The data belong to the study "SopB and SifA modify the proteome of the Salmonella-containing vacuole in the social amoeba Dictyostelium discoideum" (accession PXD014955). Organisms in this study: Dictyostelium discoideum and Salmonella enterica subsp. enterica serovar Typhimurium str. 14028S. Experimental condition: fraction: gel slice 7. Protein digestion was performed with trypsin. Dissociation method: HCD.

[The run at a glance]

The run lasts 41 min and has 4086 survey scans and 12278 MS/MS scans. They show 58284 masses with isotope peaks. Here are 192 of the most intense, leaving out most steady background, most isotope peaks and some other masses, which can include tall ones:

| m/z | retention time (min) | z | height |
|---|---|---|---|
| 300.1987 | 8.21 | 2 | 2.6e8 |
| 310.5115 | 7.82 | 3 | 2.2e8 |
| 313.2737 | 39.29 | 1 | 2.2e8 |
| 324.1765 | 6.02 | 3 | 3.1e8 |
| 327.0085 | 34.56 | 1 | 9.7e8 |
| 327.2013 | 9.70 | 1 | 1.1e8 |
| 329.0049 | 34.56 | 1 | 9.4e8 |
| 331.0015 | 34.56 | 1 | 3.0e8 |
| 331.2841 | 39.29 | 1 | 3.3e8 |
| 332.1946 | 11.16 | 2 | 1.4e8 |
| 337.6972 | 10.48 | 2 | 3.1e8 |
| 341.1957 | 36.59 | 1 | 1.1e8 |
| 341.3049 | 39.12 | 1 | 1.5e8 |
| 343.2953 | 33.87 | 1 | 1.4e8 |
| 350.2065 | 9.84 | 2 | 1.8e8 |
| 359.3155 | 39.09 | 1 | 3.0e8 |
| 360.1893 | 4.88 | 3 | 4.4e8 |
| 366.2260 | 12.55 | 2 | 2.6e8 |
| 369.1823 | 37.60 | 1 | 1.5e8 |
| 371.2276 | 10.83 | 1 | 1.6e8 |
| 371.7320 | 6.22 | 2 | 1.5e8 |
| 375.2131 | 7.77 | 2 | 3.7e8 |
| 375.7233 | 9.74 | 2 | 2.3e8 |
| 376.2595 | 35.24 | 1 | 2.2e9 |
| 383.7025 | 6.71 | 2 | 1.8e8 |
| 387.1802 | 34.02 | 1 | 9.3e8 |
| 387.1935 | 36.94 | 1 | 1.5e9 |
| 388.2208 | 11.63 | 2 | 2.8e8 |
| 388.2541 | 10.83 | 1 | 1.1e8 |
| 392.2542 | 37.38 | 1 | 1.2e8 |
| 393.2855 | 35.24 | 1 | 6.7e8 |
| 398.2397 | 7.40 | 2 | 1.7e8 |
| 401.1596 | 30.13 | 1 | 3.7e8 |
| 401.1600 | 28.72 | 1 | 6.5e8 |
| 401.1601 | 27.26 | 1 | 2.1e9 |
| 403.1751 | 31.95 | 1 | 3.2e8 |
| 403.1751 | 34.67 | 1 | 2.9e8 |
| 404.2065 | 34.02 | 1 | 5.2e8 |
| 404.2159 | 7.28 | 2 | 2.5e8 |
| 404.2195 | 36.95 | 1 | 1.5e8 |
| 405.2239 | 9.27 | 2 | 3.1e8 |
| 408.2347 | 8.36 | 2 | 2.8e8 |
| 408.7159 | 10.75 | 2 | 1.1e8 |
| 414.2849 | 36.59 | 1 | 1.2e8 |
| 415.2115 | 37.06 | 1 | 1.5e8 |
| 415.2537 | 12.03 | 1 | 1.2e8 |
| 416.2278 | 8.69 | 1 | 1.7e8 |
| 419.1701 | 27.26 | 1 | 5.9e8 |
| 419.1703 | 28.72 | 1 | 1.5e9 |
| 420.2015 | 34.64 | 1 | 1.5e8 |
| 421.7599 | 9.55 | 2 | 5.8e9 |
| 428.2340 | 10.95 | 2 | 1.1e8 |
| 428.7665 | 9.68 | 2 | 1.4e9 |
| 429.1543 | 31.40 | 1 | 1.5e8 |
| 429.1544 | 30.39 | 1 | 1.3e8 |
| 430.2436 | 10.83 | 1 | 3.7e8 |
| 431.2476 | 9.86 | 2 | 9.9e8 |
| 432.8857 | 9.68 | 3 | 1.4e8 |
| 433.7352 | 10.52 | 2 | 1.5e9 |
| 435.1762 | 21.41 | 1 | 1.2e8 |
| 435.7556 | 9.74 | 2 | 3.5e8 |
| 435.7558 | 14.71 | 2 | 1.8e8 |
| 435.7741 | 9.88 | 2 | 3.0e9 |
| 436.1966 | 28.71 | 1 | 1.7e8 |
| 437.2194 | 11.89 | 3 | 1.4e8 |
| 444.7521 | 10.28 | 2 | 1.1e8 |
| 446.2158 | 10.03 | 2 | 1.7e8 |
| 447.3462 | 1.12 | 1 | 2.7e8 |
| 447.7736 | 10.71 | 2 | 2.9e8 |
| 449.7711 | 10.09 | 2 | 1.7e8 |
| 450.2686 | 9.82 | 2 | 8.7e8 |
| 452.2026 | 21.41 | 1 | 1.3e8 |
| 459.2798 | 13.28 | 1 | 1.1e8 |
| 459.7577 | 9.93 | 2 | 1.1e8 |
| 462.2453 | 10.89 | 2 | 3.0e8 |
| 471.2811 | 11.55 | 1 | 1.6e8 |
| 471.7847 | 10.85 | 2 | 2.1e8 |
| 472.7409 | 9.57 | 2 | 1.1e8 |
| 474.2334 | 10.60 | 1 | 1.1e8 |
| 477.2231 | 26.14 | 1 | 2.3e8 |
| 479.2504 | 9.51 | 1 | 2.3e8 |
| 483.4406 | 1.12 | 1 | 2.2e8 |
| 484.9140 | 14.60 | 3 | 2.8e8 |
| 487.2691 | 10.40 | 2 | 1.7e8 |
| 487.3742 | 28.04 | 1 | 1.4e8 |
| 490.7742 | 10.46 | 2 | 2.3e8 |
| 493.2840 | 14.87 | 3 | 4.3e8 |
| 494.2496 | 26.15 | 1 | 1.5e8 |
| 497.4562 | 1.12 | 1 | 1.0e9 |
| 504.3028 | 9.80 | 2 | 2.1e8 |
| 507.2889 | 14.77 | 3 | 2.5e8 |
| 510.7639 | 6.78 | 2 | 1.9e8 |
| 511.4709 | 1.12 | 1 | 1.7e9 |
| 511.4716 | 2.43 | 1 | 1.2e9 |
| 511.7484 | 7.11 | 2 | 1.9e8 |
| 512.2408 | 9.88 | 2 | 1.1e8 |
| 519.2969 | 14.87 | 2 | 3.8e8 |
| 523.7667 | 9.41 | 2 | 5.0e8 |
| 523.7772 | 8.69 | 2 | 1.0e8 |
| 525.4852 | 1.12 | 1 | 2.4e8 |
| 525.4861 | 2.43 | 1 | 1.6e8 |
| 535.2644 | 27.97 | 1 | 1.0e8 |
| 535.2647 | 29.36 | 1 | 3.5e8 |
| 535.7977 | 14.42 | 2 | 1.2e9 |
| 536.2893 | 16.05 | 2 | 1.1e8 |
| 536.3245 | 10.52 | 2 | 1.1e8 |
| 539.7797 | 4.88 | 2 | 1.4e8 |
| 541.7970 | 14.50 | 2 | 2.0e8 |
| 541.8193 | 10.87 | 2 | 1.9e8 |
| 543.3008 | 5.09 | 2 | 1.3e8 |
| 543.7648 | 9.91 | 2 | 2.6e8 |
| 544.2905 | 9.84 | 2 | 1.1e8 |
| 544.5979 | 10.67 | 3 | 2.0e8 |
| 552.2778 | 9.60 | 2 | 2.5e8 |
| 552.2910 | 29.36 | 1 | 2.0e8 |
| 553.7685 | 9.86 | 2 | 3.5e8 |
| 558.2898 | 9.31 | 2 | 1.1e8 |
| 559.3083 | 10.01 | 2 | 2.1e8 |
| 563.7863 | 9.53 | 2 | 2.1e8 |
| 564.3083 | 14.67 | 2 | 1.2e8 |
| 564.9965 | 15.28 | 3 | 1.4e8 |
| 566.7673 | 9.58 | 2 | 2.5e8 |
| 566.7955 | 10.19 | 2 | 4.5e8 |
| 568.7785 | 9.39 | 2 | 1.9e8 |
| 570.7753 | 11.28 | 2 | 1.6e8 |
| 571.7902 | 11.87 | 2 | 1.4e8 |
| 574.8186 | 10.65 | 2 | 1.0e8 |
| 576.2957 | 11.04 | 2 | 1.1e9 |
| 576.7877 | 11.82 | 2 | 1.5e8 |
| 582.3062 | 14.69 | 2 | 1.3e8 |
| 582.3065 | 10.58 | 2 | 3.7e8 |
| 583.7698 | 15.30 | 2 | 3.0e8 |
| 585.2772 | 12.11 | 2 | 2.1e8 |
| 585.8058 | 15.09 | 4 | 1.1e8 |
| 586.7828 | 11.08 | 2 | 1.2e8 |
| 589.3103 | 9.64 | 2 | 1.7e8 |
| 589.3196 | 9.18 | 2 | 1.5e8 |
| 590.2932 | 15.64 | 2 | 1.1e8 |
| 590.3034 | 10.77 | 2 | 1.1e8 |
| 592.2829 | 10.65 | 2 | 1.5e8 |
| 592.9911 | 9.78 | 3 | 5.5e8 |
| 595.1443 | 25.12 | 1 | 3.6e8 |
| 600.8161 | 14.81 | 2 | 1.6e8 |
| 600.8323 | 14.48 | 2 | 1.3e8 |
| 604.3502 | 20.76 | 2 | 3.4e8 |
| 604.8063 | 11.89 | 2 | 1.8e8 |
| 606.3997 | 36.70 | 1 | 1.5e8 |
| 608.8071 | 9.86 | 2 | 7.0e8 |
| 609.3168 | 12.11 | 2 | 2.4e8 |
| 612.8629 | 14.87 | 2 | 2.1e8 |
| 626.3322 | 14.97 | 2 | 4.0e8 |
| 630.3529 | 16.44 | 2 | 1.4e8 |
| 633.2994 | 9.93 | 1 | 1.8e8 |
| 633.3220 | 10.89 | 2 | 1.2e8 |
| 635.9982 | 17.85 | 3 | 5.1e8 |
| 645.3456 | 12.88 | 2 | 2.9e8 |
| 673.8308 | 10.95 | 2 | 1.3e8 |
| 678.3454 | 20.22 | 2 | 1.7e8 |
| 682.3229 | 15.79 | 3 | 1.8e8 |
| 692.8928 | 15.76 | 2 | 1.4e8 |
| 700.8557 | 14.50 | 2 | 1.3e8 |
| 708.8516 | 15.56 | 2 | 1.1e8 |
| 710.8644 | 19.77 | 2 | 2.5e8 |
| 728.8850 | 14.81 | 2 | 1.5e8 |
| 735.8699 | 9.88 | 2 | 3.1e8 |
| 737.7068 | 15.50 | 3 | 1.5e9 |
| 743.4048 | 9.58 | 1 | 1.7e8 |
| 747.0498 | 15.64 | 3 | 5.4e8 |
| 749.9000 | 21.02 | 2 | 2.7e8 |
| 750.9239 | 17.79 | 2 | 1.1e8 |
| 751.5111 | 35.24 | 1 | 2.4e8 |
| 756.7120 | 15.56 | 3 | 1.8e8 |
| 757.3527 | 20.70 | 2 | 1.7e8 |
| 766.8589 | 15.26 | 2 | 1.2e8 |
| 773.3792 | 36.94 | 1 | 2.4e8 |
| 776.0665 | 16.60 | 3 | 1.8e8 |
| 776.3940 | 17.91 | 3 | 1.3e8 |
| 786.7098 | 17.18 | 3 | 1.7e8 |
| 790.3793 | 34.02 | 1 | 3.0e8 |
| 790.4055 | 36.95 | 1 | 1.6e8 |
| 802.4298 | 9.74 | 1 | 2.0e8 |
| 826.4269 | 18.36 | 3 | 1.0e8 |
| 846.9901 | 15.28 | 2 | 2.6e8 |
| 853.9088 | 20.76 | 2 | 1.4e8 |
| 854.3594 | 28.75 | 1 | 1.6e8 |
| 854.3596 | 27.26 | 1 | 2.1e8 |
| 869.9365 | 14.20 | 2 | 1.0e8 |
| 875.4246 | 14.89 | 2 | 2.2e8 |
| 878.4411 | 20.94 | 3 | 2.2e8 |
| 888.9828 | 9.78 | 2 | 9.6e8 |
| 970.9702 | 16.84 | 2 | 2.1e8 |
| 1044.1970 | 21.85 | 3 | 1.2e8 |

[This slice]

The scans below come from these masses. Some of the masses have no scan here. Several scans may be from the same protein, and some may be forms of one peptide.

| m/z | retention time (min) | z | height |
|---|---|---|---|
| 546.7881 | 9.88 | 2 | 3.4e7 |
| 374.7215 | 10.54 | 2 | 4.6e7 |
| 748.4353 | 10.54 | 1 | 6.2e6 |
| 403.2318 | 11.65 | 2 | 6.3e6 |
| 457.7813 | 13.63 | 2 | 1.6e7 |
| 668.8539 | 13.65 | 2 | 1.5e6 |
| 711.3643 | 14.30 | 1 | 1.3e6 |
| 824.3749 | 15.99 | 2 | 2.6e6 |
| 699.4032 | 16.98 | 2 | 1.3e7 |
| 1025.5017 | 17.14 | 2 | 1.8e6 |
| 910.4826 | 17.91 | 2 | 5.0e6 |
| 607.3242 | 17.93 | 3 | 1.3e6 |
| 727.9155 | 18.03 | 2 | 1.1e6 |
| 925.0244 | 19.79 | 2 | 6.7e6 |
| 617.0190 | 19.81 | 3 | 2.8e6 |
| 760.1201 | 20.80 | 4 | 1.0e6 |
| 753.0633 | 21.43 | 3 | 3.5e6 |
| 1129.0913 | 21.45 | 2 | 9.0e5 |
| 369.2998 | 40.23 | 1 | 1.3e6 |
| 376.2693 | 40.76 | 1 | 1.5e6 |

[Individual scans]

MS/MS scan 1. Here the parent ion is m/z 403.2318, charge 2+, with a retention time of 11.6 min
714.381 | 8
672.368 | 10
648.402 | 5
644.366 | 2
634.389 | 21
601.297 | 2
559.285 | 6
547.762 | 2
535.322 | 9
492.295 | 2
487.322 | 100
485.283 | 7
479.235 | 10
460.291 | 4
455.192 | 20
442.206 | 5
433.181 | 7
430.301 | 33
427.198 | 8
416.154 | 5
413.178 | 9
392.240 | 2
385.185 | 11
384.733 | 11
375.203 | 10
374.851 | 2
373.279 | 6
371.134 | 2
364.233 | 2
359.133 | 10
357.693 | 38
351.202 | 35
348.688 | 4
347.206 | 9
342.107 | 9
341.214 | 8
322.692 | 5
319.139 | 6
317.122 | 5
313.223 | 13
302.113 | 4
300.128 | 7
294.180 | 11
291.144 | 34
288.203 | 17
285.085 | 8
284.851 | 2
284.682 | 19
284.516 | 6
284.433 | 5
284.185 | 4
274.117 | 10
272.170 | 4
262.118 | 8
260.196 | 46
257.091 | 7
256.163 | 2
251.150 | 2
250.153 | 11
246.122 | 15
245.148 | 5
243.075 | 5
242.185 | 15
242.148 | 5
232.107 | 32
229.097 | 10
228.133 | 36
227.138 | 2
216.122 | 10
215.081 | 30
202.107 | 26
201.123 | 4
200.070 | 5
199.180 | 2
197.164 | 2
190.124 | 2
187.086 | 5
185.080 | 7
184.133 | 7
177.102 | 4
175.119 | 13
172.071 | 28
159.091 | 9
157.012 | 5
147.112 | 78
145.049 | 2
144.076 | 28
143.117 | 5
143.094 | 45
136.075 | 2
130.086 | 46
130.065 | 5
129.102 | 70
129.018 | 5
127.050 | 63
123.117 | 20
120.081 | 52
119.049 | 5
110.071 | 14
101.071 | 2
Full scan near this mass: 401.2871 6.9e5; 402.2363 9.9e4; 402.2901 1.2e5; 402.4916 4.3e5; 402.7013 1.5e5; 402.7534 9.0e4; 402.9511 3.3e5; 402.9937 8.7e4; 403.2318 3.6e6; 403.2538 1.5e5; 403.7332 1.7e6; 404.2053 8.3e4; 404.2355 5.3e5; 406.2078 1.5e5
Top hit: [Carbamidomethyl]-NFGGLIK
Conf.: fairly confident
Competing matches: none close
From: Autophagy-related protein 27 (DDB_G0292610, Q54CZ8)
Fragment annotation: 147.112 [y1 +K], 260.196 [y2 +I], 373.279 [y3 +L], 430.301 [y4 +G], 487.322 [y5 +G], 634.389 [y6 +F], 172.071 [b1 +[Carbamidomethyl]-N], 319.139 [b2 +F], 433.181 [b4 +GG], 129.102 [y1-18], 130.086 [y1-17], 242.185 [y2-18], 302.113 [b2-17], 359.133 [b3-17], 416.154 [b4-17], 144.076 [a1], 291.144 [a2], 228.133 [int. GGL], 262.118 [int. FGG], 341.214 [int. GGLI], 375.203 [int. FGGL], 120.081 [F immonium]

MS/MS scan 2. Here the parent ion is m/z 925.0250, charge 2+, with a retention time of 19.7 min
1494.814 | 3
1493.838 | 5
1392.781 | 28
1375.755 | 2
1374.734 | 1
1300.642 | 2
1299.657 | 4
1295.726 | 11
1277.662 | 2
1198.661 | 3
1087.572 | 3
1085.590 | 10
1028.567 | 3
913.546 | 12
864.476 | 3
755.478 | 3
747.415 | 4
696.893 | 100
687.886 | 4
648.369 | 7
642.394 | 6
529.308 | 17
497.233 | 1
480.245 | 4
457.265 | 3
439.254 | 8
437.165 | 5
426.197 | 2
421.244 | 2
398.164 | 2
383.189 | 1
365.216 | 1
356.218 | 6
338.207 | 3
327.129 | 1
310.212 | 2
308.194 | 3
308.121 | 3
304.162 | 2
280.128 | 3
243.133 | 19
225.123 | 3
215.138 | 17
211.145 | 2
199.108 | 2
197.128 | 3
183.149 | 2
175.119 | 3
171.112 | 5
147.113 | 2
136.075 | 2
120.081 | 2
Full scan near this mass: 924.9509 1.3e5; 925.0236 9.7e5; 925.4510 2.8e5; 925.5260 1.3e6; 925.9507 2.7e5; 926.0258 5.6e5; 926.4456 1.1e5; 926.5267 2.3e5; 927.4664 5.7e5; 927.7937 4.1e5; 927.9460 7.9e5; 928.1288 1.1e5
Top hit: ELITPPLGDGTILPGVTR
Conf.: confident
Competing matches: none close
From: Branched-chain-amino-acid aminotransferase (bcaA, Q54N47)
Fragment annotation: 175.119 [y1 +R], 529.308 [y5], 642.394 [y6 +L], 755.478 [y7 +I], 913.546 [y9 +GT], 1028.567 [y10 +D], 1085.590 [y11 +G], 1198.661 [y12 +L], 1295.726 [y13 +P], 648.369 [y13^2+], 1392.781 [y14 +P], 696.893 [y14^2+], 1493.838 [y15 +T], 747.415 [y15^2+], 243.133 [b2 +EL], 356.218 [b3 +I], 457.265 [b4 +T], 1375.755 [y14-17], 687.886 [y14-18^2+], 225.123 [b2-18], 338.207 [b3-18], 439.254 [b4-18], 215.138 [a2], 171.112 [int. LG], 183.149 [int. PL-28], 199.108 [int. TP], 211.145 [int. PL], 308.194 [int. PPL], 365.216 [int. PPLG], 383.189 [int. PLGD], 480.245 [int. PPLGD]

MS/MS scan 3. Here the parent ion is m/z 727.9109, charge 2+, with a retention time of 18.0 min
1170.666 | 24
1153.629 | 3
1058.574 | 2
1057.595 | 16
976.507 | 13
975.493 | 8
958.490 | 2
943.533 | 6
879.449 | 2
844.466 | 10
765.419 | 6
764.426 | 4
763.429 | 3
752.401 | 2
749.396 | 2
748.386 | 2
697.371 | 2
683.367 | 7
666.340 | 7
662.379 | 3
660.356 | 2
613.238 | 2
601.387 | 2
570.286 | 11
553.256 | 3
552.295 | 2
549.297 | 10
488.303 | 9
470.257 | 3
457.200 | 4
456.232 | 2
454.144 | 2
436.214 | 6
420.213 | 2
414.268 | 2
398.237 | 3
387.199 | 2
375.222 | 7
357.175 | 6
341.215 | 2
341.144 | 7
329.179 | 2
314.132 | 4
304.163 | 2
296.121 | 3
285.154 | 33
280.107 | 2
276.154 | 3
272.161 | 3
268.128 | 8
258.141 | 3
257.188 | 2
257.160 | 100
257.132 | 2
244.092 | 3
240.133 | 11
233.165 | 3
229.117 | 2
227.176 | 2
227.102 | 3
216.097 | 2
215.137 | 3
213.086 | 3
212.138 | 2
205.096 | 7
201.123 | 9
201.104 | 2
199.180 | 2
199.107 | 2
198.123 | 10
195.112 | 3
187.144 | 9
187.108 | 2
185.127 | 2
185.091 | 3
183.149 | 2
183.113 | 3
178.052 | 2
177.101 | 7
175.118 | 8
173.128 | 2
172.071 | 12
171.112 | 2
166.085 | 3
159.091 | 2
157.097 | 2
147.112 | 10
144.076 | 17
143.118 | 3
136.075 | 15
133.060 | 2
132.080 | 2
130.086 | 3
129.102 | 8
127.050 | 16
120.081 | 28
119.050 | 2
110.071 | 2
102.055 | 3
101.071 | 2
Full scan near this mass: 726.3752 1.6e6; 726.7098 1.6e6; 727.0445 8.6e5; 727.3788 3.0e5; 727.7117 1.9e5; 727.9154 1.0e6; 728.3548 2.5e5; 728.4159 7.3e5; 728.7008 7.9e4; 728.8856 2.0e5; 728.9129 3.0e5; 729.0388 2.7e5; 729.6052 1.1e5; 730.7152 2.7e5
Top hit: [Carbamidomethyl]-NIINVNELIVEK
Conf.: fairly confident
Competing matches: none close
From: Branched-chain-amino-acid aminotransferase (bcaA, Q54N47)
Fragment annotation: 147.112 [y1 +K], 276.154 [y2 +E], 375.222 [y3 +V], 488.303 [y4 +I], 601.387 [y5 +L], 844.466 [y7 +NE], 943.533 [y8 +V], 1057.595 [y9 +N], 1170.666 [y10 +I], 172.071 [b1 +[Carbamidomethyl]-N], 285.154 [b2 +I], 398.237 [b3 +I], 129.102 [y1-18], 130.086 [y1-17], 258.141 [y2-18], 1153.629 [y10-17], 268.128 [b2-17], 144.076 [a1], 257.160 [a2], 199.180 [int. II-28], 201.123 [int. VE-28], 216.097 [int. NE-28], 227.176 [int. II], 229.117 [int. VE], 244.092 [int. NE], 341.215 [int. IIN], 357.175 [int. NEL], 457.200 [int. NVNE], 470.257 [int. NELI], 102.055 [E immonium]

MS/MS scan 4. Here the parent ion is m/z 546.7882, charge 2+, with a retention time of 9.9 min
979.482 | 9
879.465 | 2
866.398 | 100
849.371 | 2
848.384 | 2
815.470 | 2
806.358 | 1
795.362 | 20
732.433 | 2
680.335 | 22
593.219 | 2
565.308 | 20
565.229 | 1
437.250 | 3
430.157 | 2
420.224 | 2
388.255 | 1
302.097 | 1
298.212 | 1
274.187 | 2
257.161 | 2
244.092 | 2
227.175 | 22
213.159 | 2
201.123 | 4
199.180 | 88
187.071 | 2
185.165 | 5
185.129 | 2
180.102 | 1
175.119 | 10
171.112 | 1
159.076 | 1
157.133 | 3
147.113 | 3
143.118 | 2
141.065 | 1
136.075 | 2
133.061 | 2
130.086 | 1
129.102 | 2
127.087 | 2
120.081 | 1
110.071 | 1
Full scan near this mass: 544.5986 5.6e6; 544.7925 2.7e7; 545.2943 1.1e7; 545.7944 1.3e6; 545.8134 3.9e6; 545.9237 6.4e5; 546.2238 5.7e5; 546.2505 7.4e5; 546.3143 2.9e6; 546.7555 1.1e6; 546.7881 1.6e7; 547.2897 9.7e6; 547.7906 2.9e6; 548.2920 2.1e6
Top hit: LIADDQYVR
Conf.: confident
Competing matches: none close
From: Branched-chain-amino-acid aminotransferase (bcaA, Q54N47)
Fragment annotation: 175.119 [y1 +R], 274.187 [y2 +V], 437.250 [y3 +Y], 565.308 [y4 +Q], 680.335 [y5 +D], 795.362 [y6 +D], 866.398 [y7 +A], 979.482 [y8 +I], 227.175 [b2 +LI], 298.212 [b3 +A], 257.161 [y2-17], 420.224 [y3-17], 848.384 [y7-18], 849.371 [y7-17], 199.180 [a2], 157.133 [int. IA-28], 159.076 [int. AD-28], 185.129 [int. IA], 187.071 [int. AD], 244.092 [int. DQ], 302.097 [int. ADD], 430.157 [int. ADDQ], 136.075 [Y immonium]

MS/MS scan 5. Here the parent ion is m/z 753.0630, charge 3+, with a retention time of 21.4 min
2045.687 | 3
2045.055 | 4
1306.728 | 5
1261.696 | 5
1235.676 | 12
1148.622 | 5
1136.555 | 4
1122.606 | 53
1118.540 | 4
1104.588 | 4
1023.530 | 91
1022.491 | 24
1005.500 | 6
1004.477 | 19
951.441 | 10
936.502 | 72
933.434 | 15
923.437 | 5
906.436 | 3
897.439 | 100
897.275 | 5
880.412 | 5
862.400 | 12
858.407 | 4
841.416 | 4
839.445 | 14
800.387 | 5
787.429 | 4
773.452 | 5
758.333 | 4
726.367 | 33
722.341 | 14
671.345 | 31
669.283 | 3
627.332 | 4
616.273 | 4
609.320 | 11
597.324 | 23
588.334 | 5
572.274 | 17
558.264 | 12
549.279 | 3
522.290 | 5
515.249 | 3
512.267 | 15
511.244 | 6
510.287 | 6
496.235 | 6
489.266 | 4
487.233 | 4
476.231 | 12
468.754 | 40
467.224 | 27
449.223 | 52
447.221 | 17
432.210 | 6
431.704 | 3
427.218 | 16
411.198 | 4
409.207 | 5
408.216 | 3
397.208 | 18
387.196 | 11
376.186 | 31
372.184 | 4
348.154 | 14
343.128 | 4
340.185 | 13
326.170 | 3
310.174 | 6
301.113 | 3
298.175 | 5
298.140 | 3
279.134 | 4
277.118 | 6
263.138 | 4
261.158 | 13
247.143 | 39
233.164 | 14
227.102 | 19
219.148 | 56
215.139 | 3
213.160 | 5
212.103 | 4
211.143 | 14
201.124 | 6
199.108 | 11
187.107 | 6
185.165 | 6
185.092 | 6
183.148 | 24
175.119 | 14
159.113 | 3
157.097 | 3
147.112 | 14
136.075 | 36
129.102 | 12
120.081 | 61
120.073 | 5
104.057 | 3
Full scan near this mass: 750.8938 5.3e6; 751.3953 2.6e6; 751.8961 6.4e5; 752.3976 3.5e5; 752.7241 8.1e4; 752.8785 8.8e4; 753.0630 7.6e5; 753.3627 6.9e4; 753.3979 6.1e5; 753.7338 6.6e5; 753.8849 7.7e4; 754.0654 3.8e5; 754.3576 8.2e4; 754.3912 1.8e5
Top hit: VFEAFGAGTAAIVSPIESISYK
Conf.: confident
Competing matches: none close
From: Branched-chain-amino-acid aminotransferase (bcaA, Q54N47)
Fragment annotation: 147.112 [y1 +K], 310.174 [y2 +Y], 397.208 [y3 +S], 199.108 [y3^2+], 510.287 [y4 +I], 597.324 [y5 +S], 726.367 [y6 +E], 839.445 [y7 +I], 936.502 [y8 +P], 468.754 [y8^2+], 1023.530 [y9 +S], 512.267 [y9^2+], 1122.606 [y10 +V], 1235.676 [y11 +I], 1306.728 [y12 +A], 247.143 [b2 +VF], 376.186 [b3 +E], 447.221 [b4 +A], 722.341 [b7 +FGA], 880.412 [b9 +GT], 951.441 [b10 +A], 1022.491 [b11 +A], 129.102 [y1-18], 1104.588 [y10-18], 862.400 [b9-18], 933.434 [b10-18], 1004.477 [b11-18], 219.148 [a2], 157.097 [int. SP-28], 159.113 [int. VS-28], 183.148 [int. PI-28], 185.092 [int. SP], 185.165 [int. IV-28], 187.107 [int. VS], 201.124 [int. SI], 211.143 [int. PI], 213.160 [int. IV], 277.118 [int. FE], 298.175 [int. SPI], 340.185 [int. PIE], 348.154 [int. FEA], 427.218 [int. SPIE], 627.332 [int. PIESIS], 120.081 [F immonium], 136.075 [Y immonium]

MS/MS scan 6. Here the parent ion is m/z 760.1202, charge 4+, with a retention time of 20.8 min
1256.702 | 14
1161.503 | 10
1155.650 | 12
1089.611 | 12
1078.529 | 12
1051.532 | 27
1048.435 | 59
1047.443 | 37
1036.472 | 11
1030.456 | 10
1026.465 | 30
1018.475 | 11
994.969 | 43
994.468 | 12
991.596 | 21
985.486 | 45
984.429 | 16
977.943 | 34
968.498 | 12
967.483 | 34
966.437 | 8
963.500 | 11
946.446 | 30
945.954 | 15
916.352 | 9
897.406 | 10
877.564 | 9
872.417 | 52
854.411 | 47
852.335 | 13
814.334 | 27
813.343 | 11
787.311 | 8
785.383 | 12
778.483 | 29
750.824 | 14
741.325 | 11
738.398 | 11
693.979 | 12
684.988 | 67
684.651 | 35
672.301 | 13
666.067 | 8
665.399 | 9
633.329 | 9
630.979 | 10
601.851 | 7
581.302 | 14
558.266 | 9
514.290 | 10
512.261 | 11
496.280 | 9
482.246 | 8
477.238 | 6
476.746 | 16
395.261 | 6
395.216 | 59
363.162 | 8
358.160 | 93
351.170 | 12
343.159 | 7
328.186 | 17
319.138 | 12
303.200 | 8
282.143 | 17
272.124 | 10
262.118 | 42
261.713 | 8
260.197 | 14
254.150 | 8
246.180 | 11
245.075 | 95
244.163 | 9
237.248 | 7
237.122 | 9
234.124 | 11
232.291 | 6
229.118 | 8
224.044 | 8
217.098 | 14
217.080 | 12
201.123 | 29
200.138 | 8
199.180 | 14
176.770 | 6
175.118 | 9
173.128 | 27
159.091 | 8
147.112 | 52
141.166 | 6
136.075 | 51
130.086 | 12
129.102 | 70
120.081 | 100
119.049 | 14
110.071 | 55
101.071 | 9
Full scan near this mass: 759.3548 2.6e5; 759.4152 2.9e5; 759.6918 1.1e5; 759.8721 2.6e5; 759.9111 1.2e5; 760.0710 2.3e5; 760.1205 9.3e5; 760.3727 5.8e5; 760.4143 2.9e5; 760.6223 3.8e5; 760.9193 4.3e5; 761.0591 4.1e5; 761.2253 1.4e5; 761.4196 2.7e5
Top hit: ISGYHNLSIPPSASVLHYALEC[Carbamidomethyl]FEGM[Oxidation]K picked at isotope +1
Conf.: fairly confident
Competing matches: none close
From: Branched-chain-amino-acid aminotransferase (bcaA, Q54N47)
Fragment annotation: 147.112 [y1 +K], 351.170 [y3 +GM[Oxidation]], 787.311 [y6 +C[Carbamidomethyl]FE], 916.352 [y7 +E], 977.943 [y17^2+], 1026.465 [y18^2+ +P], 684.651 [y18^3+], 201.123 [b2 +IS], 558.266 [b5 +GYH], 672.301 [b6 +N], 785.383 [b7 +L], 872.417 [b8 +S], 985.486 [b9 +I], 129.102 [y1-18], 130.086 [y1-17], 1036.472 [y9-64], 945.954 [y17-64^2+], 854.411 [b8-18], 967.483 [b9-18], 968.498 [b9-17], 581.302 [b11-18^2+], 173.128 [a2], 282.143 [int. PPS], 343.159 [int. PSAS], 110.071 [H immonium], 120.081 [F immonium], 136.075 [Y immonium], 684.988 [y18^3+ 13C]

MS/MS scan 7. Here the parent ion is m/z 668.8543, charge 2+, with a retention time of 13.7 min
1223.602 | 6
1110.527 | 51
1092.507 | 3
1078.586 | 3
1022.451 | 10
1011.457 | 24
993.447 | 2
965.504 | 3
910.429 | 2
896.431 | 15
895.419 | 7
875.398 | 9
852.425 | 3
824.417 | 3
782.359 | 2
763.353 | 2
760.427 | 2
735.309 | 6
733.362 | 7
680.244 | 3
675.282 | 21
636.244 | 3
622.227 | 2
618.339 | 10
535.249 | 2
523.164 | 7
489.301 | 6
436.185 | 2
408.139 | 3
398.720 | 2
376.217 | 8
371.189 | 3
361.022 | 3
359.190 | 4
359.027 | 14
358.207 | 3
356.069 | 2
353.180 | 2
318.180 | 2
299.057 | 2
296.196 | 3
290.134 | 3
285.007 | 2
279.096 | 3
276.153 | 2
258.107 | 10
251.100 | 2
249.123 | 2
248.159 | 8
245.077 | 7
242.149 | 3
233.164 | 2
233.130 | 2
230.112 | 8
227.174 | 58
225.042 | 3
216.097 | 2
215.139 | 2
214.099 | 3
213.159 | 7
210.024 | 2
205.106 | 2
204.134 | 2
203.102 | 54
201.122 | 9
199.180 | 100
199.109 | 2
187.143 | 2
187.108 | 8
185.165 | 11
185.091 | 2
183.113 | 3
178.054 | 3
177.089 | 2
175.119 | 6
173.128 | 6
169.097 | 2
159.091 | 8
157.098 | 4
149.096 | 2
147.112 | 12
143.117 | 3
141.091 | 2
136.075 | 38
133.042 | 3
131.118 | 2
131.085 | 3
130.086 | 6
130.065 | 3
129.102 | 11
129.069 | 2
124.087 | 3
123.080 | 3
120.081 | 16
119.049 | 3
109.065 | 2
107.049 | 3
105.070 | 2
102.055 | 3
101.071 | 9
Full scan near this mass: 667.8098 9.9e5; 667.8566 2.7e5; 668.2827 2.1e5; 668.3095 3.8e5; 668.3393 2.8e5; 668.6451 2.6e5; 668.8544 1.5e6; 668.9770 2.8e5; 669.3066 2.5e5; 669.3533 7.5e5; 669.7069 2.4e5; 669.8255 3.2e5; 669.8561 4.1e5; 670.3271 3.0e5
Top hit: IIVDYDELQTK
Conf.: confident
Competing matches: none close
From: Ribosomal RNA-processing protein 7 C-terminal domain-containing protein (DDB_G0269830, Q55D06)
Fragment annotation: 147.112 [y1 +K], 248.159 [y2 +T], 376.217 [y3 +Q], 489.301 [y4 +L], 618.339 [y5 +E], 733.362 [y6 +D], 896.431 [y7 +Y], 1011.457 [y8 +D], 1110.527 [y9 +V], 1223.602 [y10 +I], 227.174 [b2 +II], 129.102 [y1-18], 130.086 [y1-17], 358.207 [y3-18], 359.190 [y3-17], 993.447 [y8-18], 1092.507 [y9-18], 199.180 [a2], 185.165 [int. IV-28], 213.159 [int. IV], 230.112 [int. QT], 242.149 [int. LQ], 245.077 [int. DE], 251.100 [int. DY-28], 279.096 [int. DY], 353.180 [int. ELQ-18], 371.189 [int. ELQ], 408.139 [int. YDE], 523.164 [int. DYDE], 101.071 [Q immonium], 102.055 [E immonium], 136.075 [Y immonium]

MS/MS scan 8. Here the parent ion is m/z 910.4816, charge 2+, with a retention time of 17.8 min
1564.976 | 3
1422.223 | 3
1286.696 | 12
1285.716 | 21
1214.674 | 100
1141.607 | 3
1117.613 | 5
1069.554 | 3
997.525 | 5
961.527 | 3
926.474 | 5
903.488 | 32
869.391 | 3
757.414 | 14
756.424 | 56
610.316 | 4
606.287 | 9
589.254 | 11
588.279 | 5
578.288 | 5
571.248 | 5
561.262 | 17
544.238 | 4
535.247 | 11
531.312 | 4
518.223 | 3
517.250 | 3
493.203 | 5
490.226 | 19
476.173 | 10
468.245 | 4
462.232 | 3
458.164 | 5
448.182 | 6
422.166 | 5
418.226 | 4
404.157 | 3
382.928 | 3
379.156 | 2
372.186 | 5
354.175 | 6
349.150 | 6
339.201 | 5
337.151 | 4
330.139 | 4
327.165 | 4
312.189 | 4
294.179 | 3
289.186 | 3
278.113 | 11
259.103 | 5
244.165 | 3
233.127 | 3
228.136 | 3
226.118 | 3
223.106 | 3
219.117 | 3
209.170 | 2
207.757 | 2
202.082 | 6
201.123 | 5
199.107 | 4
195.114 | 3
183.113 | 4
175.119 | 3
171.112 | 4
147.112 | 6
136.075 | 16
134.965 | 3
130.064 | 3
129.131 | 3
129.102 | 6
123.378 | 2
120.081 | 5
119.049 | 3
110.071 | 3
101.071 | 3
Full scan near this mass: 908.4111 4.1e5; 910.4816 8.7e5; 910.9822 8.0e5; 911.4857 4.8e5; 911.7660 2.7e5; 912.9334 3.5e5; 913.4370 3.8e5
Top hit: LGSNYAPTIFPQLEAAK
Conf.: confident
Competing matches: none close
From: Branched-chain-amino-acid aminotransferase (bcaA, Q54N47)
Fragment annotation: 147.112 [y1 +K], 289.186 [y3 +AA], 418.226 [y4 +E], 531.312 [y5 +L], 756.424 [y7 +PQ], 903.488 [y8 +F], 1117.613 [y10 +TI], 1214.674 [y11 +P], 1285.716 [y12 +A], 171.112 [b2 +LG], 372.186 [b4 +SN], 535.247 [b5 +Y], 606.287 [b6 +A], 129.102 [y1-18], 201.123 [y2-17], 354.175 [b4-18], 518.223 [b5-17], 588.279 [b6-18], 589.254 [b6-17], 578.288 [a6], 199.107 [int. PT], 202.082 [int. SN], 226.118 [int. PQ], 259.103 [int. GSN], 278.113 [int. NY], 294.179 [int. PTI-18], 312.189 [int. PTI], 339.201 [int. PQL], 349.150 [int. NYA], 422.166 [int. GSNY], 468.245 [int. PQLE], 610.316 [int. PQLEAA], 101.071 [Q immonium], 120.081 [F immonium], 136.075 [Y immonium]

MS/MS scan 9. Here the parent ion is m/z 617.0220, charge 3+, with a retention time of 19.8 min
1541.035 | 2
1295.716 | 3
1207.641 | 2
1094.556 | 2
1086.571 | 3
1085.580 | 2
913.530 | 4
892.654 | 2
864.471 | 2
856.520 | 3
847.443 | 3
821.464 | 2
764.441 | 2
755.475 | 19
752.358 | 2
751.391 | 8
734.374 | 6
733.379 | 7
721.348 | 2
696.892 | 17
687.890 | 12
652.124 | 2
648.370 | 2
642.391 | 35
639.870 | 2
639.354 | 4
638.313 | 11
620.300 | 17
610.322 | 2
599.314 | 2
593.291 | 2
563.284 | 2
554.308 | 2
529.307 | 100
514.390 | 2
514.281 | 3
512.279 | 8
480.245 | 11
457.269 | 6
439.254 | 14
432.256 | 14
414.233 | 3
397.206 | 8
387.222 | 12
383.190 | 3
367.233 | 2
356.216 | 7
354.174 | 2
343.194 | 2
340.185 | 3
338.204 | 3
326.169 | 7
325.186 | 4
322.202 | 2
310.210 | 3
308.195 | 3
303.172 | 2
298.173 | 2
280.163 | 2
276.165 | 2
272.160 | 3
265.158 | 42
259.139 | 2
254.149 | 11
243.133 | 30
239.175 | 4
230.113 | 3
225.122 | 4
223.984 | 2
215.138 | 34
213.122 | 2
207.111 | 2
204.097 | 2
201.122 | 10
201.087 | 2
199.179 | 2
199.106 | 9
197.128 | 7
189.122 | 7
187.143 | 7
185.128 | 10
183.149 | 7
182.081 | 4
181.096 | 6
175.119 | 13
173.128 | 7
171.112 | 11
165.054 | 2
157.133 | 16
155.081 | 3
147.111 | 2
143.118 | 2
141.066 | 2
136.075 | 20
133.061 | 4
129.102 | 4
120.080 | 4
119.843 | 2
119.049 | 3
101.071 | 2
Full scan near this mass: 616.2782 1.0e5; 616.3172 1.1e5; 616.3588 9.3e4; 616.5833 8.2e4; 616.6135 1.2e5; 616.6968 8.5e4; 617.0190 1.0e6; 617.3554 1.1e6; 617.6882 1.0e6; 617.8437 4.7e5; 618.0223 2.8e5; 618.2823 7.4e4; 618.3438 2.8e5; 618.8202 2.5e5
The same neutral mass as scan 2, at another charge and at about the same time. Shared peaks include scan 2's y5, y6, y7, y9, y11, y13, y13^2+ and y14^2+.
Top hit: ELITPPLGDGTILPGVTR
Conf.: confident
Competing matches: none close
From: Branched-chain-amino-acid aminotransferase (bcaA, Q54N47)
Fragment annotation: 175.119 [y1 +R], 276.165 [y2 +T], 432.256 [y4 +GV], 529.307 [y5 +P], 265.158 [y5^2+], 642.391 [y6 +L], 755.475 [y7 +I], 856.520 [y8 +T], 913.530 [y9 +G], 1085.580 [y11 +GD], 1295.716 [y13 +PL], 648.370 [y13^2+], 696.892 [y14^2+ +P], 243.133 [b2 +EL], 356.216 [b3 +I], 457.269 [b4 +T], 554.308 [b5 +P], 764.441 [b7 +PL], 821.464 [b8 +G], 1094.556 [b11 +DGT], 1207.641 [b12 +I], 259.139 [y2-17], 512.279 [y5-17], 639.354 [y13-18^2+], 687.890 [y14-18^2+], 225.122 [b2-18], 338.204 [b3-18], 439.254 [b4-18], 215.138 [a2], 143.118 [int. LG-28], 155.081 [int. PG], 171.112 [int. LG], 173.128 [int. VT-28], 181.096 [int. TP-18], 199.106 [int. TP], 201.122 [int. VT], 254.149 [int. PGV], 272.160 [int. GTI], 308.195 [int. PPL], 367.233 [int. LPGV], 383.190 [int. PLGD], 480.245 [int. PPLGD]

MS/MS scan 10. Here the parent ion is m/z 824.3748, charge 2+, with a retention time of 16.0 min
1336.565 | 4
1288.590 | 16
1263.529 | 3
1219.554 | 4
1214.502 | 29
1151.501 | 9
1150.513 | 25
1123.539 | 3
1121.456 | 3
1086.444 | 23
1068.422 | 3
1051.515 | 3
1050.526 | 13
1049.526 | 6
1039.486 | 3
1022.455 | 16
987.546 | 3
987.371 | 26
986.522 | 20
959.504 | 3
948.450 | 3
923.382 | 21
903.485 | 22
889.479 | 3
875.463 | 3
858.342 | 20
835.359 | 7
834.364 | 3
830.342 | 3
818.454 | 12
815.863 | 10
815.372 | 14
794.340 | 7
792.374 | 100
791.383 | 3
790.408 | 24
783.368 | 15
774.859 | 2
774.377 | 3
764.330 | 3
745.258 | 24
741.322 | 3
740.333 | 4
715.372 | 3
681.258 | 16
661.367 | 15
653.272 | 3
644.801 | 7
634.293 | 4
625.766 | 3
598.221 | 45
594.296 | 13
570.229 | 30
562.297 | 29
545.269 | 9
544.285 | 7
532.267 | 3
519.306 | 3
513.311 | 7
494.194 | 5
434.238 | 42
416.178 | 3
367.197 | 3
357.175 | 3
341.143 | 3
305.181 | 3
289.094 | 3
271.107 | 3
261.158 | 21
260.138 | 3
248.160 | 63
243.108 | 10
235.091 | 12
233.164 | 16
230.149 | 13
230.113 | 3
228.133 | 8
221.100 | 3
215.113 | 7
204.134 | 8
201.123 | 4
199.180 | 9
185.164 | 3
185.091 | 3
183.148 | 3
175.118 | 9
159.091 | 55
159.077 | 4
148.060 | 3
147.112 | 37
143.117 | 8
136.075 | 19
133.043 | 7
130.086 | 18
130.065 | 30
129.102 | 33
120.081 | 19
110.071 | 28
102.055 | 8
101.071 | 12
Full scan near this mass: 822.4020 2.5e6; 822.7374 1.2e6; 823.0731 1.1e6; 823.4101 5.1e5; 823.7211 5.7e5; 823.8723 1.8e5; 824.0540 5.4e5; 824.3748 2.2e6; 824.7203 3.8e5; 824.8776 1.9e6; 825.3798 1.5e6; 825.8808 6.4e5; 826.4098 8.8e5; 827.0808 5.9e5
Top hit: [Gln->pyro-Glu]-QFSDHM[Oxidation]IEVQWTK
Conf.: confident
Competing matches: none close
From: Branched-chain-amino-acid aminotransferase (bcaA, Q54N47)
Fragment annotation: 147.112 [y1 +K], 248.160 [y2 +T], 434.238 [y3 +W], 562.297 [y4 +Q], 661.367 [y5 +V], 790.408 [y6 +E], 903.485 [y7 +I], 1050.526 [y8 +M[Oxidation]], 594.296 [y9^2+ +H], 598.221 [b5], 745.258 [b6 +M[Oxidation]], 858.342 [b7 +I], 987.371 [b8 +E], 494.194 [b8^2+], 1086.444 [b9 +V], 1214.502 [b10 +Q], 129.102 [y1-18], 130.086 [y1-17], 230.149 [y2-18], 544.285 [y4-18], 545.269 [y4-17], 986.522 [y8-64], 681.258 [b6-64], 794.340 [b7-64], 923.382 [b8-64], 1022.455 [b9-64], 1150.513 [b10-64], 570.229 [a5], 830.342 [a7], 792.374 [p-64^2+], 815.372 [p-18^2+], 815.863 [p-17^2+], 228.133 [int. VQ], 357.175 [int. EVQ], 101.071 [Q immonium], 102.055 [E immonium], 110.071 [H immonium], 120.081 [F immonium], 159.091 [W immonium]

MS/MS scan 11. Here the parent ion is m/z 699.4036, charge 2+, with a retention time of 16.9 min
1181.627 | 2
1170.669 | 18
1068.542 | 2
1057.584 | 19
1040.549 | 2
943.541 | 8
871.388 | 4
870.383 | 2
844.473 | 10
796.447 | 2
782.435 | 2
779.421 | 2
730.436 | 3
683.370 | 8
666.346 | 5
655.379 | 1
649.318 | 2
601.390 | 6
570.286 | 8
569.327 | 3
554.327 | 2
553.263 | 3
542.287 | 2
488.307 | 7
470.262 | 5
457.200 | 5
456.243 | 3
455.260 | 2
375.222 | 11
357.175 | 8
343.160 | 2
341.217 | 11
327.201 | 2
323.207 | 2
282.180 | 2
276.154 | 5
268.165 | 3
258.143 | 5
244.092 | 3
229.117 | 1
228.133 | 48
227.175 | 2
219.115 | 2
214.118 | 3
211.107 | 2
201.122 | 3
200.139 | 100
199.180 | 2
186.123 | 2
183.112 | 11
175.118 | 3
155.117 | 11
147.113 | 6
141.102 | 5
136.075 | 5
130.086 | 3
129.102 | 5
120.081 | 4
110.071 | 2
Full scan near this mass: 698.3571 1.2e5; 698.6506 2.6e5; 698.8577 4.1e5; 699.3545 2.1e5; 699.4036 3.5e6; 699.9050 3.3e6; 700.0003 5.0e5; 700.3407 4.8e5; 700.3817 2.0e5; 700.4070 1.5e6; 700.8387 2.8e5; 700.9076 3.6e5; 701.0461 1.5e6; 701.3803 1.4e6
Against scan 3, the neutral mass is about 57.01 Da lighter. The peaks in common include scan 3's y2, y3, y4, y5, y7, y8, y9 and y10. Shifted by that mass: that scan's b2 to 228.133, b3 to 341.217.
Top hit: NIINVNELIVEK
Conf.: confident
Competing matches: none close
From: Branched-chain-amino-acid aminotransferase (bcaA, Q54N47)
Fragment annotation: 147.113 [y1 +K], 276.154 [y2 +E], 375.222 [y3 +V], 488.307 [y4 +I], 601.390 [y5 +L], 730.436 [y6 +E], 844.473 [y7 +N], 943.541 [y8 +V], 1057.584 [y9 +N], 1170.669 [y10 +I], 228.133 [b2 +NI], 341.217 [b3 +I], 455.260 [b4 +N], 554.327 [b5 +V], 129.102 [y1-18], 130.086 [y1-17], 258.143 [y2-18], 211.107 [b2-17], 323.207 [b3-18], 200.139 [a2], 186.123 [int. NV-28], 199.180 [int. II-28], 201.122 [int. VE-28], 214.118 [int. NV], 227.175 [int. II], 229.117 [int. VE], 244.092 [int. NE], 327.201 [int. INV], 343.160 [int. VNE], 357.175 [int. NEL], 456.243 [int. VNEL], 457.200 [int. NVNE], 470.262 [int. NELI]

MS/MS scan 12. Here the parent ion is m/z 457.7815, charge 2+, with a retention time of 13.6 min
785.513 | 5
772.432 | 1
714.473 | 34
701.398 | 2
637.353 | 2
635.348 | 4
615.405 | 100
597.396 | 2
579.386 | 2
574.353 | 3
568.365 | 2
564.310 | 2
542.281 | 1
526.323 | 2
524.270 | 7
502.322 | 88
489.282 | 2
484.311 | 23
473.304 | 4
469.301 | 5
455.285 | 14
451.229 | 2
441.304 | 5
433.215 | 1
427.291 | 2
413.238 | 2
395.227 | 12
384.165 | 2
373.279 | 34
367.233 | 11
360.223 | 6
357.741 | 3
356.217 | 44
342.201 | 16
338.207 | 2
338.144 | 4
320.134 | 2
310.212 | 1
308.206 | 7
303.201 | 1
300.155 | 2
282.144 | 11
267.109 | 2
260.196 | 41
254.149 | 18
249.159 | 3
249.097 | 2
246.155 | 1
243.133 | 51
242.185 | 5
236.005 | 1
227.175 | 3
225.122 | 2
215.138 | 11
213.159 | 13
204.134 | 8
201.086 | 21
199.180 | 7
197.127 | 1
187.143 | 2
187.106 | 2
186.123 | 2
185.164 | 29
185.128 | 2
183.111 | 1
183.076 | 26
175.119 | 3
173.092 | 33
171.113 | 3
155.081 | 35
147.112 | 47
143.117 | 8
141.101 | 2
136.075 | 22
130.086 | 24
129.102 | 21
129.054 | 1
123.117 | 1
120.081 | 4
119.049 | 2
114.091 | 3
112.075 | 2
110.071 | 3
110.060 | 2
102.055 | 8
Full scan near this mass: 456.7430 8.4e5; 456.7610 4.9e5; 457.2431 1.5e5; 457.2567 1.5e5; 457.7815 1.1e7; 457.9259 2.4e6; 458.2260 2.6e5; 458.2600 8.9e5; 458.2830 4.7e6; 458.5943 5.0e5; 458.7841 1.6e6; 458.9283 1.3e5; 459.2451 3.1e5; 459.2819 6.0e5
Top hit: EAVIELIK
Conf.: confident
Competing matches: none close
From: Branched-chain-amino-acid aminotransferase (bcaA, Q54N47)
Fragment annotation: 147.112 [y1 +K], 260.196 [y2 +I], 373.279 [y3 +L], 502.322 [y4 +E], 615.405 [y5 +I], 308.206 [y5^2+], 714.473 [y6 +V], 357.741 [y6^2+], 785.513 [y7 +A], 201.086 [b2 +EA], 300.155 [b3 +V], 413.238 [b4 +I], 542.281 [b5 +E], 129.102 [y1-18], 130.086 [y1-17], 242.185 [y2-18], 484.311 [y4-18], 597.396 [y5-18], 183.076 [b2-18], 282.144 [b3-18], 395.227 [b4-18], 524.270 [b5-18], 637.353 [b6-18], 102.055 [a1], 173.092 [a2], 143.117 [int. AV-28], 171.113 [int. AV], 185.164 [int. VI-28], 199.180 [int. LI-28], 213.159 [int. VI], 215.138 [int. IE-28], 225.122 [int. IE-18], 227.175 [int. LI], 243.133 [int. IE], 338.207 [int. IEL-18], 342.201 [int. VIE], 356.217 [int. IEL], 455.285 [int. VIEL], 469.301 [int. IELI]

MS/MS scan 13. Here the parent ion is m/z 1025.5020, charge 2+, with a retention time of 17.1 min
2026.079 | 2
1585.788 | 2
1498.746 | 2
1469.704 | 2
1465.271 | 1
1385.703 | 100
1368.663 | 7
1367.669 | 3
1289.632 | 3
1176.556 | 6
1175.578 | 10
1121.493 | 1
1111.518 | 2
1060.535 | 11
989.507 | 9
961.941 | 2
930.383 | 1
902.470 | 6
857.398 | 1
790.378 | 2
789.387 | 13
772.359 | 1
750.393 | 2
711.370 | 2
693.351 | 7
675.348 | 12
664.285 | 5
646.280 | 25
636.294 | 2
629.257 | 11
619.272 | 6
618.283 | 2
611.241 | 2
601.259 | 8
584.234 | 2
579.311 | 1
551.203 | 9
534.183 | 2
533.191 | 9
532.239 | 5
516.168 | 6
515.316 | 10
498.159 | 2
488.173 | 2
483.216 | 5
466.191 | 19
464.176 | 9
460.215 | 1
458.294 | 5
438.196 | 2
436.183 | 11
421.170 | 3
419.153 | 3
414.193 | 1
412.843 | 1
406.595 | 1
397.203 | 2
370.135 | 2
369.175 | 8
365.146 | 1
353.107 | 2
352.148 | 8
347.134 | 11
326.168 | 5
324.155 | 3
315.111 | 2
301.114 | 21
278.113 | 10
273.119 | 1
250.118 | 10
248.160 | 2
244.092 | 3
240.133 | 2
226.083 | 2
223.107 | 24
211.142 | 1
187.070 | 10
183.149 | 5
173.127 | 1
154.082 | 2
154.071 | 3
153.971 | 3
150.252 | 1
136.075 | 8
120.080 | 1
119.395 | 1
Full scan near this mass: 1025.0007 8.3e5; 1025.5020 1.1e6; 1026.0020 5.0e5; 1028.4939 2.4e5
Top hit: GENYSIPIDASLNC[Carbamidomethyl]GPLTK picked at isotope +1
Conf.: confident
Competing matches: none close
From: Branched-chain-amino-acid aminotransferase (bcaA, Q54N47)
Fragment annotation: 248.160 [y2 +TK], 458.294 [y4 +PL], 515.316 [y5 +G], 675.348 [y6 +C[Carbamidomethyl]], 789.387 [y7 +N], 902.470 [y8 +L], 989.507 [y9 +S], 1060.535 [y10 +A], 1175.578 [y11 +D], 1385.703 [y13 +PI], 693.351 [y13^2+], 1585.788 [y15 +SI], 187.070 [b2 +GE], 301.114 [b3 +N], 464.176 [b4 +Y], 551.203 [b5 +S], 664.285 [b6 +I], 772.359 [y7-17], 1367.669 [y13-18], 1368.663 [y13-17], 533.191 [b5-18], 534.183 [b5-17], 646.280 [b6-18], 857.398 [b8-17], 273.119 [a3], 436.183 [a4], 636.294 [a6], 183.149 [int. IP-28], 211.142 [int. IP], 226.083 [int. EN-18], 244.092 [int. EN], 250.118 [int. NY-28], 278.113 [int. NY], 315.111 [int. C[Carbamidomethyl]GP], 326.168 [int. PID], 347.134 [int. NYS-18], 365.146 [int. NYS], 397.203 [int. PIDA], 136.075 [Y immonium]

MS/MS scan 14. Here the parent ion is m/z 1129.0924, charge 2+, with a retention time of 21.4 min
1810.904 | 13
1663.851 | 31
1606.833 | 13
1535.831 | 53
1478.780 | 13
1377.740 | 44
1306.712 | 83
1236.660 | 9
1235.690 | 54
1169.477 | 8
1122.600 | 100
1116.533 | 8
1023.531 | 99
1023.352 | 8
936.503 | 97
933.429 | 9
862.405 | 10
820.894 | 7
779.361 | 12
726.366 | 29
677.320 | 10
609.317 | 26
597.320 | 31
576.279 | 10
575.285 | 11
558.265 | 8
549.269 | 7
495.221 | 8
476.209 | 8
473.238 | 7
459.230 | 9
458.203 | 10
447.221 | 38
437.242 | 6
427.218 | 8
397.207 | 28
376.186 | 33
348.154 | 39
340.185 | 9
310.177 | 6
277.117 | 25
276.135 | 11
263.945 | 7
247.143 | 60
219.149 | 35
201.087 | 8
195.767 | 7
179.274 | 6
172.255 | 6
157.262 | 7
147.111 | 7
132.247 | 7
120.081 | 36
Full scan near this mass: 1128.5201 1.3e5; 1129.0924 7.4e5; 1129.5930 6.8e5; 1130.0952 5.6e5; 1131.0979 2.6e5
Same neutral mass as scan 5, at another charge and at about the same time. The peaks in common include that scan's y3, y5, y6, y8, y9, y10, y11 and y12.
Top hit: VFEAFGAGTAAIVSPIESISYK
Conf.: confident
Competing matches: none close
From: Branched-chain-amino-acid aminotransferase (bcaA, Q54N47)
Fragment annotation: 147.111 [y1 +K], 310.177 [y2 +Y], 397.207 [y3 +S], 597.320 [y5 +SI], 726.366 [y6 +E], 936.503 [y8 +PI], 1023.531 [y9 +S], 1122.600 [y10 +V], 1235.690 [y11 +I], 1306.712 [y12 +A], 1377.740 [y13 +A], 1535.831 [y15 +GT], 247.143 [b2 +VF], 376.186 [b3 +E], 447.221 [b4 +A], 779.361 [b8], 576.279 [b5-18], 862.405 [b9-18], 933.429 [b10-18], 219.149 [a2], 201.087 [int. EA], 276.135 [int. AFG], 277.117 [int. FE], 340.185 [int. PIE], 348.154 [int. FEA], 427.218 [int. SPIE], 495.221 [int. FEAF], 120.081 [F immonium]

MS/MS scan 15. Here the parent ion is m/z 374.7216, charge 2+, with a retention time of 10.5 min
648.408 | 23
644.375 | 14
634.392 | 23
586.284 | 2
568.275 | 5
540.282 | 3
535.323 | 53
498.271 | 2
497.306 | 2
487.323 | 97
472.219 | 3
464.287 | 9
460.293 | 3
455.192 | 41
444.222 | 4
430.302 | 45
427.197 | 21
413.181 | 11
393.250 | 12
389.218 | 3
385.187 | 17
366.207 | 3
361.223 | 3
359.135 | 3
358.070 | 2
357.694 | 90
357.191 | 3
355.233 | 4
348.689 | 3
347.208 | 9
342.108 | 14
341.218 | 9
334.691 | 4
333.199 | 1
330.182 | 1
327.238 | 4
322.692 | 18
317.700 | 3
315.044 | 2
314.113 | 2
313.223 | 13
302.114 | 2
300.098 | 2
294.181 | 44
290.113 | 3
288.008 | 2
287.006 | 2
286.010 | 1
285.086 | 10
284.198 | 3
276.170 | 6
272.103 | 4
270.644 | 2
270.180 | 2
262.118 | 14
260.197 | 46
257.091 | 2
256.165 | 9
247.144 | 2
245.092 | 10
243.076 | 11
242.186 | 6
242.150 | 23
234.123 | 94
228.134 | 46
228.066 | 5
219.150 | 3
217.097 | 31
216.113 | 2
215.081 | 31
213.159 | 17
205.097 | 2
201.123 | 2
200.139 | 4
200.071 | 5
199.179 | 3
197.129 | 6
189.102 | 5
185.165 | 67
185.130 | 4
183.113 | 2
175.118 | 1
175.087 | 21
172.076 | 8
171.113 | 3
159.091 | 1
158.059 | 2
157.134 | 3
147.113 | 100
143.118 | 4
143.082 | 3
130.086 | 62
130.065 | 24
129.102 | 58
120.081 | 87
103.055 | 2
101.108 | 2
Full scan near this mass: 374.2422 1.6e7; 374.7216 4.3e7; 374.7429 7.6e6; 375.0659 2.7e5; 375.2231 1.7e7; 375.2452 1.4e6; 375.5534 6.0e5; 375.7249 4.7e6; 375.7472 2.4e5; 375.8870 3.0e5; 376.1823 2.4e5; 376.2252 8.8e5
Relative to scan 1, the neutral mass is about 57.02 Da lighter. The peaks in common include that scan's y1, y2, y4, y5 and y6. Moved by the same mass: that scan's b2 to 262.118.
Top hit: NFGGLIK
Conf.: fairly confident
Competing matches: none close
From: Autophagy-related protein 27 (DDB_G0292610, Q54CZ8)
Fragment annotation: 147.113 [y1 +K], 260.197 [y2 +I], 430.302 [y4 +GL], 487.323 [y5 +G], 634.392 [y6 +F], 317.700 [y6^2+], 262.118 [b2 +NF], 129.102 [y1-18], 130.086 [y1-17], 242.186 [y2-18], 245.092 [b2-17], 302.114 [b3-17], 359.135 [b4-17], 472.219 [b5-17], 234.123 [a2], 366.207 [p-17^2+], 228.134 [int. GGL], 284.198 [int. GLI], 341.218 [int. GGLI], 101.108 [K immonium], 120.081 [F immonium]

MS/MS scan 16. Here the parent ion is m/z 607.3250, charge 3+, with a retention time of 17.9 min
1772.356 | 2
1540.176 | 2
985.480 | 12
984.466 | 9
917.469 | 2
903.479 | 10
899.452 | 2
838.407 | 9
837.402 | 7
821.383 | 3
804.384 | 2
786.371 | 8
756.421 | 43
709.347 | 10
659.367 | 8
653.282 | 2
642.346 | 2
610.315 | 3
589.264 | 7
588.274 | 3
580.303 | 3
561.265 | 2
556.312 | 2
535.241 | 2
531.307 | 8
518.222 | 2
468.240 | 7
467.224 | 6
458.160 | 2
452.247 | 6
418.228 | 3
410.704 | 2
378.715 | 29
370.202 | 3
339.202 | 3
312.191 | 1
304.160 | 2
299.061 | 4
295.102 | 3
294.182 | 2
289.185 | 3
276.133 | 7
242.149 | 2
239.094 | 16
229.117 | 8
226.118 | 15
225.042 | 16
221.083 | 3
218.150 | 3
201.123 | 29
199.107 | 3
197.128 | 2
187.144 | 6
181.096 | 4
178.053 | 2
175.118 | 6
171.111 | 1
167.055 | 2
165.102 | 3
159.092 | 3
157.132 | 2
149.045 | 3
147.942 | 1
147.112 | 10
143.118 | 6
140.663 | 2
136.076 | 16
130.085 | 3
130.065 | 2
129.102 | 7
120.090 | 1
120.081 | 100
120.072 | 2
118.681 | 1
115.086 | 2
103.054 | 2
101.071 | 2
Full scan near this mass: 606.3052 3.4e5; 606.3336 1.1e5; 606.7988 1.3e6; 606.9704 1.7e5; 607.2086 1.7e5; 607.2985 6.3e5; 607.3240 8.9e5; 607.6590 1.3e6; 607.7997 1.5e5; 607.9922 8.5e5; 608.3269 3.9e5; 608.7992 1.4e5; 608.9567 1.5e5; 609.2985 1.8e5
Same neutral mass as scan 8, in a different charge state and at about the same time. Shared peaks include scan 8's b2, b5, y1, y3, y4, y5, y7 and y8.
Top hit: LGSNYAPTIFPQLEAAK
Conf.: confident
Competing matches: none close
From: Branched-chain-amino-acid aminotransferase (bcaA, Q54N47)
Fragment annotation: 147.112 [y1 +K], 218.150 [y2 +A], 289.185 [y3 +A], 418.228 [y4 +E], 531.307 [y5 +L], 659.367 [y6 +Q], 756.421 [y7 +P], 378.715 [y7^2+], 903.479 [y8 +F], 452.247 [y8^2+], 171.111 [b2 +LG], 535.241 [b5 +SNY], 804.384 [b8 +APT], 917.469 [b9 +I], 129.102 [y1-18], 130.085 [y1-17], 201.123 [y2-17], 642.346 [y6-17], 370.202 [y7-17^2+], 518.222 [b5-17], 588.274 [b6-18], 589.264 [b6-17], 786.371 [b8-18], 899.452 [b9-18], 143.118 [a2], 181.096 [int. PT-18], 199.107 [int. PT], 226.118 [int. PQ], 242.149 [int. QL], 294.182 [int. PTI-18], 312.191 [int. PTI], 339.202 [int. PQL], 468.240 [int. PQLE], 556.312 [int. PTIFP], 610.315 [int. PQLEAA], 101.071 [Q immonium], 120.081 [F immonium], 136.076 [Y immonium]

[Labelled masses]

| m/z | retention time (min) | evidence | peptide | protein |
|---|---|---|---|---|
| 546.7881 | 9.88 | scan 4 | LIADDQYVR | bcaA |
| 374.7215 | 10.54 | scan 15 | NFGGLIK | Autophagy-related protein 27 (Q54CZ8) |
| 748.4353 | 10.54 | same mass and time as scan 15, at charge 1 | NFGGLIK | Autophagy-related protein 27 (Q54CZ8) |
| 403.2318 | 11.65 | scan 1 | [Carbamidomethyl]-NFGGLIK | Autophagy-related protein 27 (Q54CZ8) |
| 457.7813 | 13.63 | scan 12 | EAVIELIK | bcaA |
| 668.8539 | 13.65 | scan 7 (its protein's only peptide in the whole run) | IIVDYDELQTK | Ribosomal RNA-processing protein 7 C-terminal domain-containing protein (Q55D06) (rests on one peptide) |
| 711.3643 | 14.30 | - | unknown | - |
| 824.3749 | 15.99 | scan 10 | [Gln->pyro-Glu]-QFSDHM[Oxidation]IEVQWTK | bcaA |
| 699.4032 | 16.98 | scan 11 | NIINVNELIVEK | bcaA |
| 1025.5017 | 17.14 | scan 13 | GENYSIPIDASLNC[Carbamidomethyl]GPLTK picked at isotope +1 | bcaA |
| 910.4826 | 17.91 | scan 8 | LGSNYAPTIFPQLEAAK | bcaA |
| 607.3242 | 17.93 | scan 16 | LGSNYAPTIFPQLEAAK | bcaA |
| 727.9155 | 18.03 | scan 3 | [Carbamidomethyl]-NIINVNELIVEK | bcaA |
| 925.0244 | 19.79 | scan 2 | ELITPPLGDGTILPGVTR | bcaA |
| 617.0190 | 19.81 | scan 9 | ELITPPLGDGTILPGVTR | bcaA |
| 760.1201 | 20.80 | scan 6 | ISGYHNLSIPPSASVLHYALEC[Carbamidomethyl]FEGM[Oxidation]K picked at isotope +1 | bcaA |
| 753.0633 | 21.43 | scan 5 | VFEAFGAGTAAIVSPIESISYK | bcaA |
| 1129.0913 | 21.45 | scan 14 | VFEAFGAGTAAIVSPIESISYK | bcaA |
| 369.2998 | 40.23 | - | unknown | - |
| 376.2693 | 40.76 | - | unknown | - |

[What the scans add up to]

- Scans 2, 3, 4, 5, 6, 8, 9, 10, 11, 12, 13, 14 and 16: 9 peptides of Branched-chain-amino-acid aminotransferase (bcaA, Q54N47). These scans cover residues 14-25, 44-56, 65-91, 127-134, 195-203, 214-230, 264-281 and 315-355 of its 378 residues.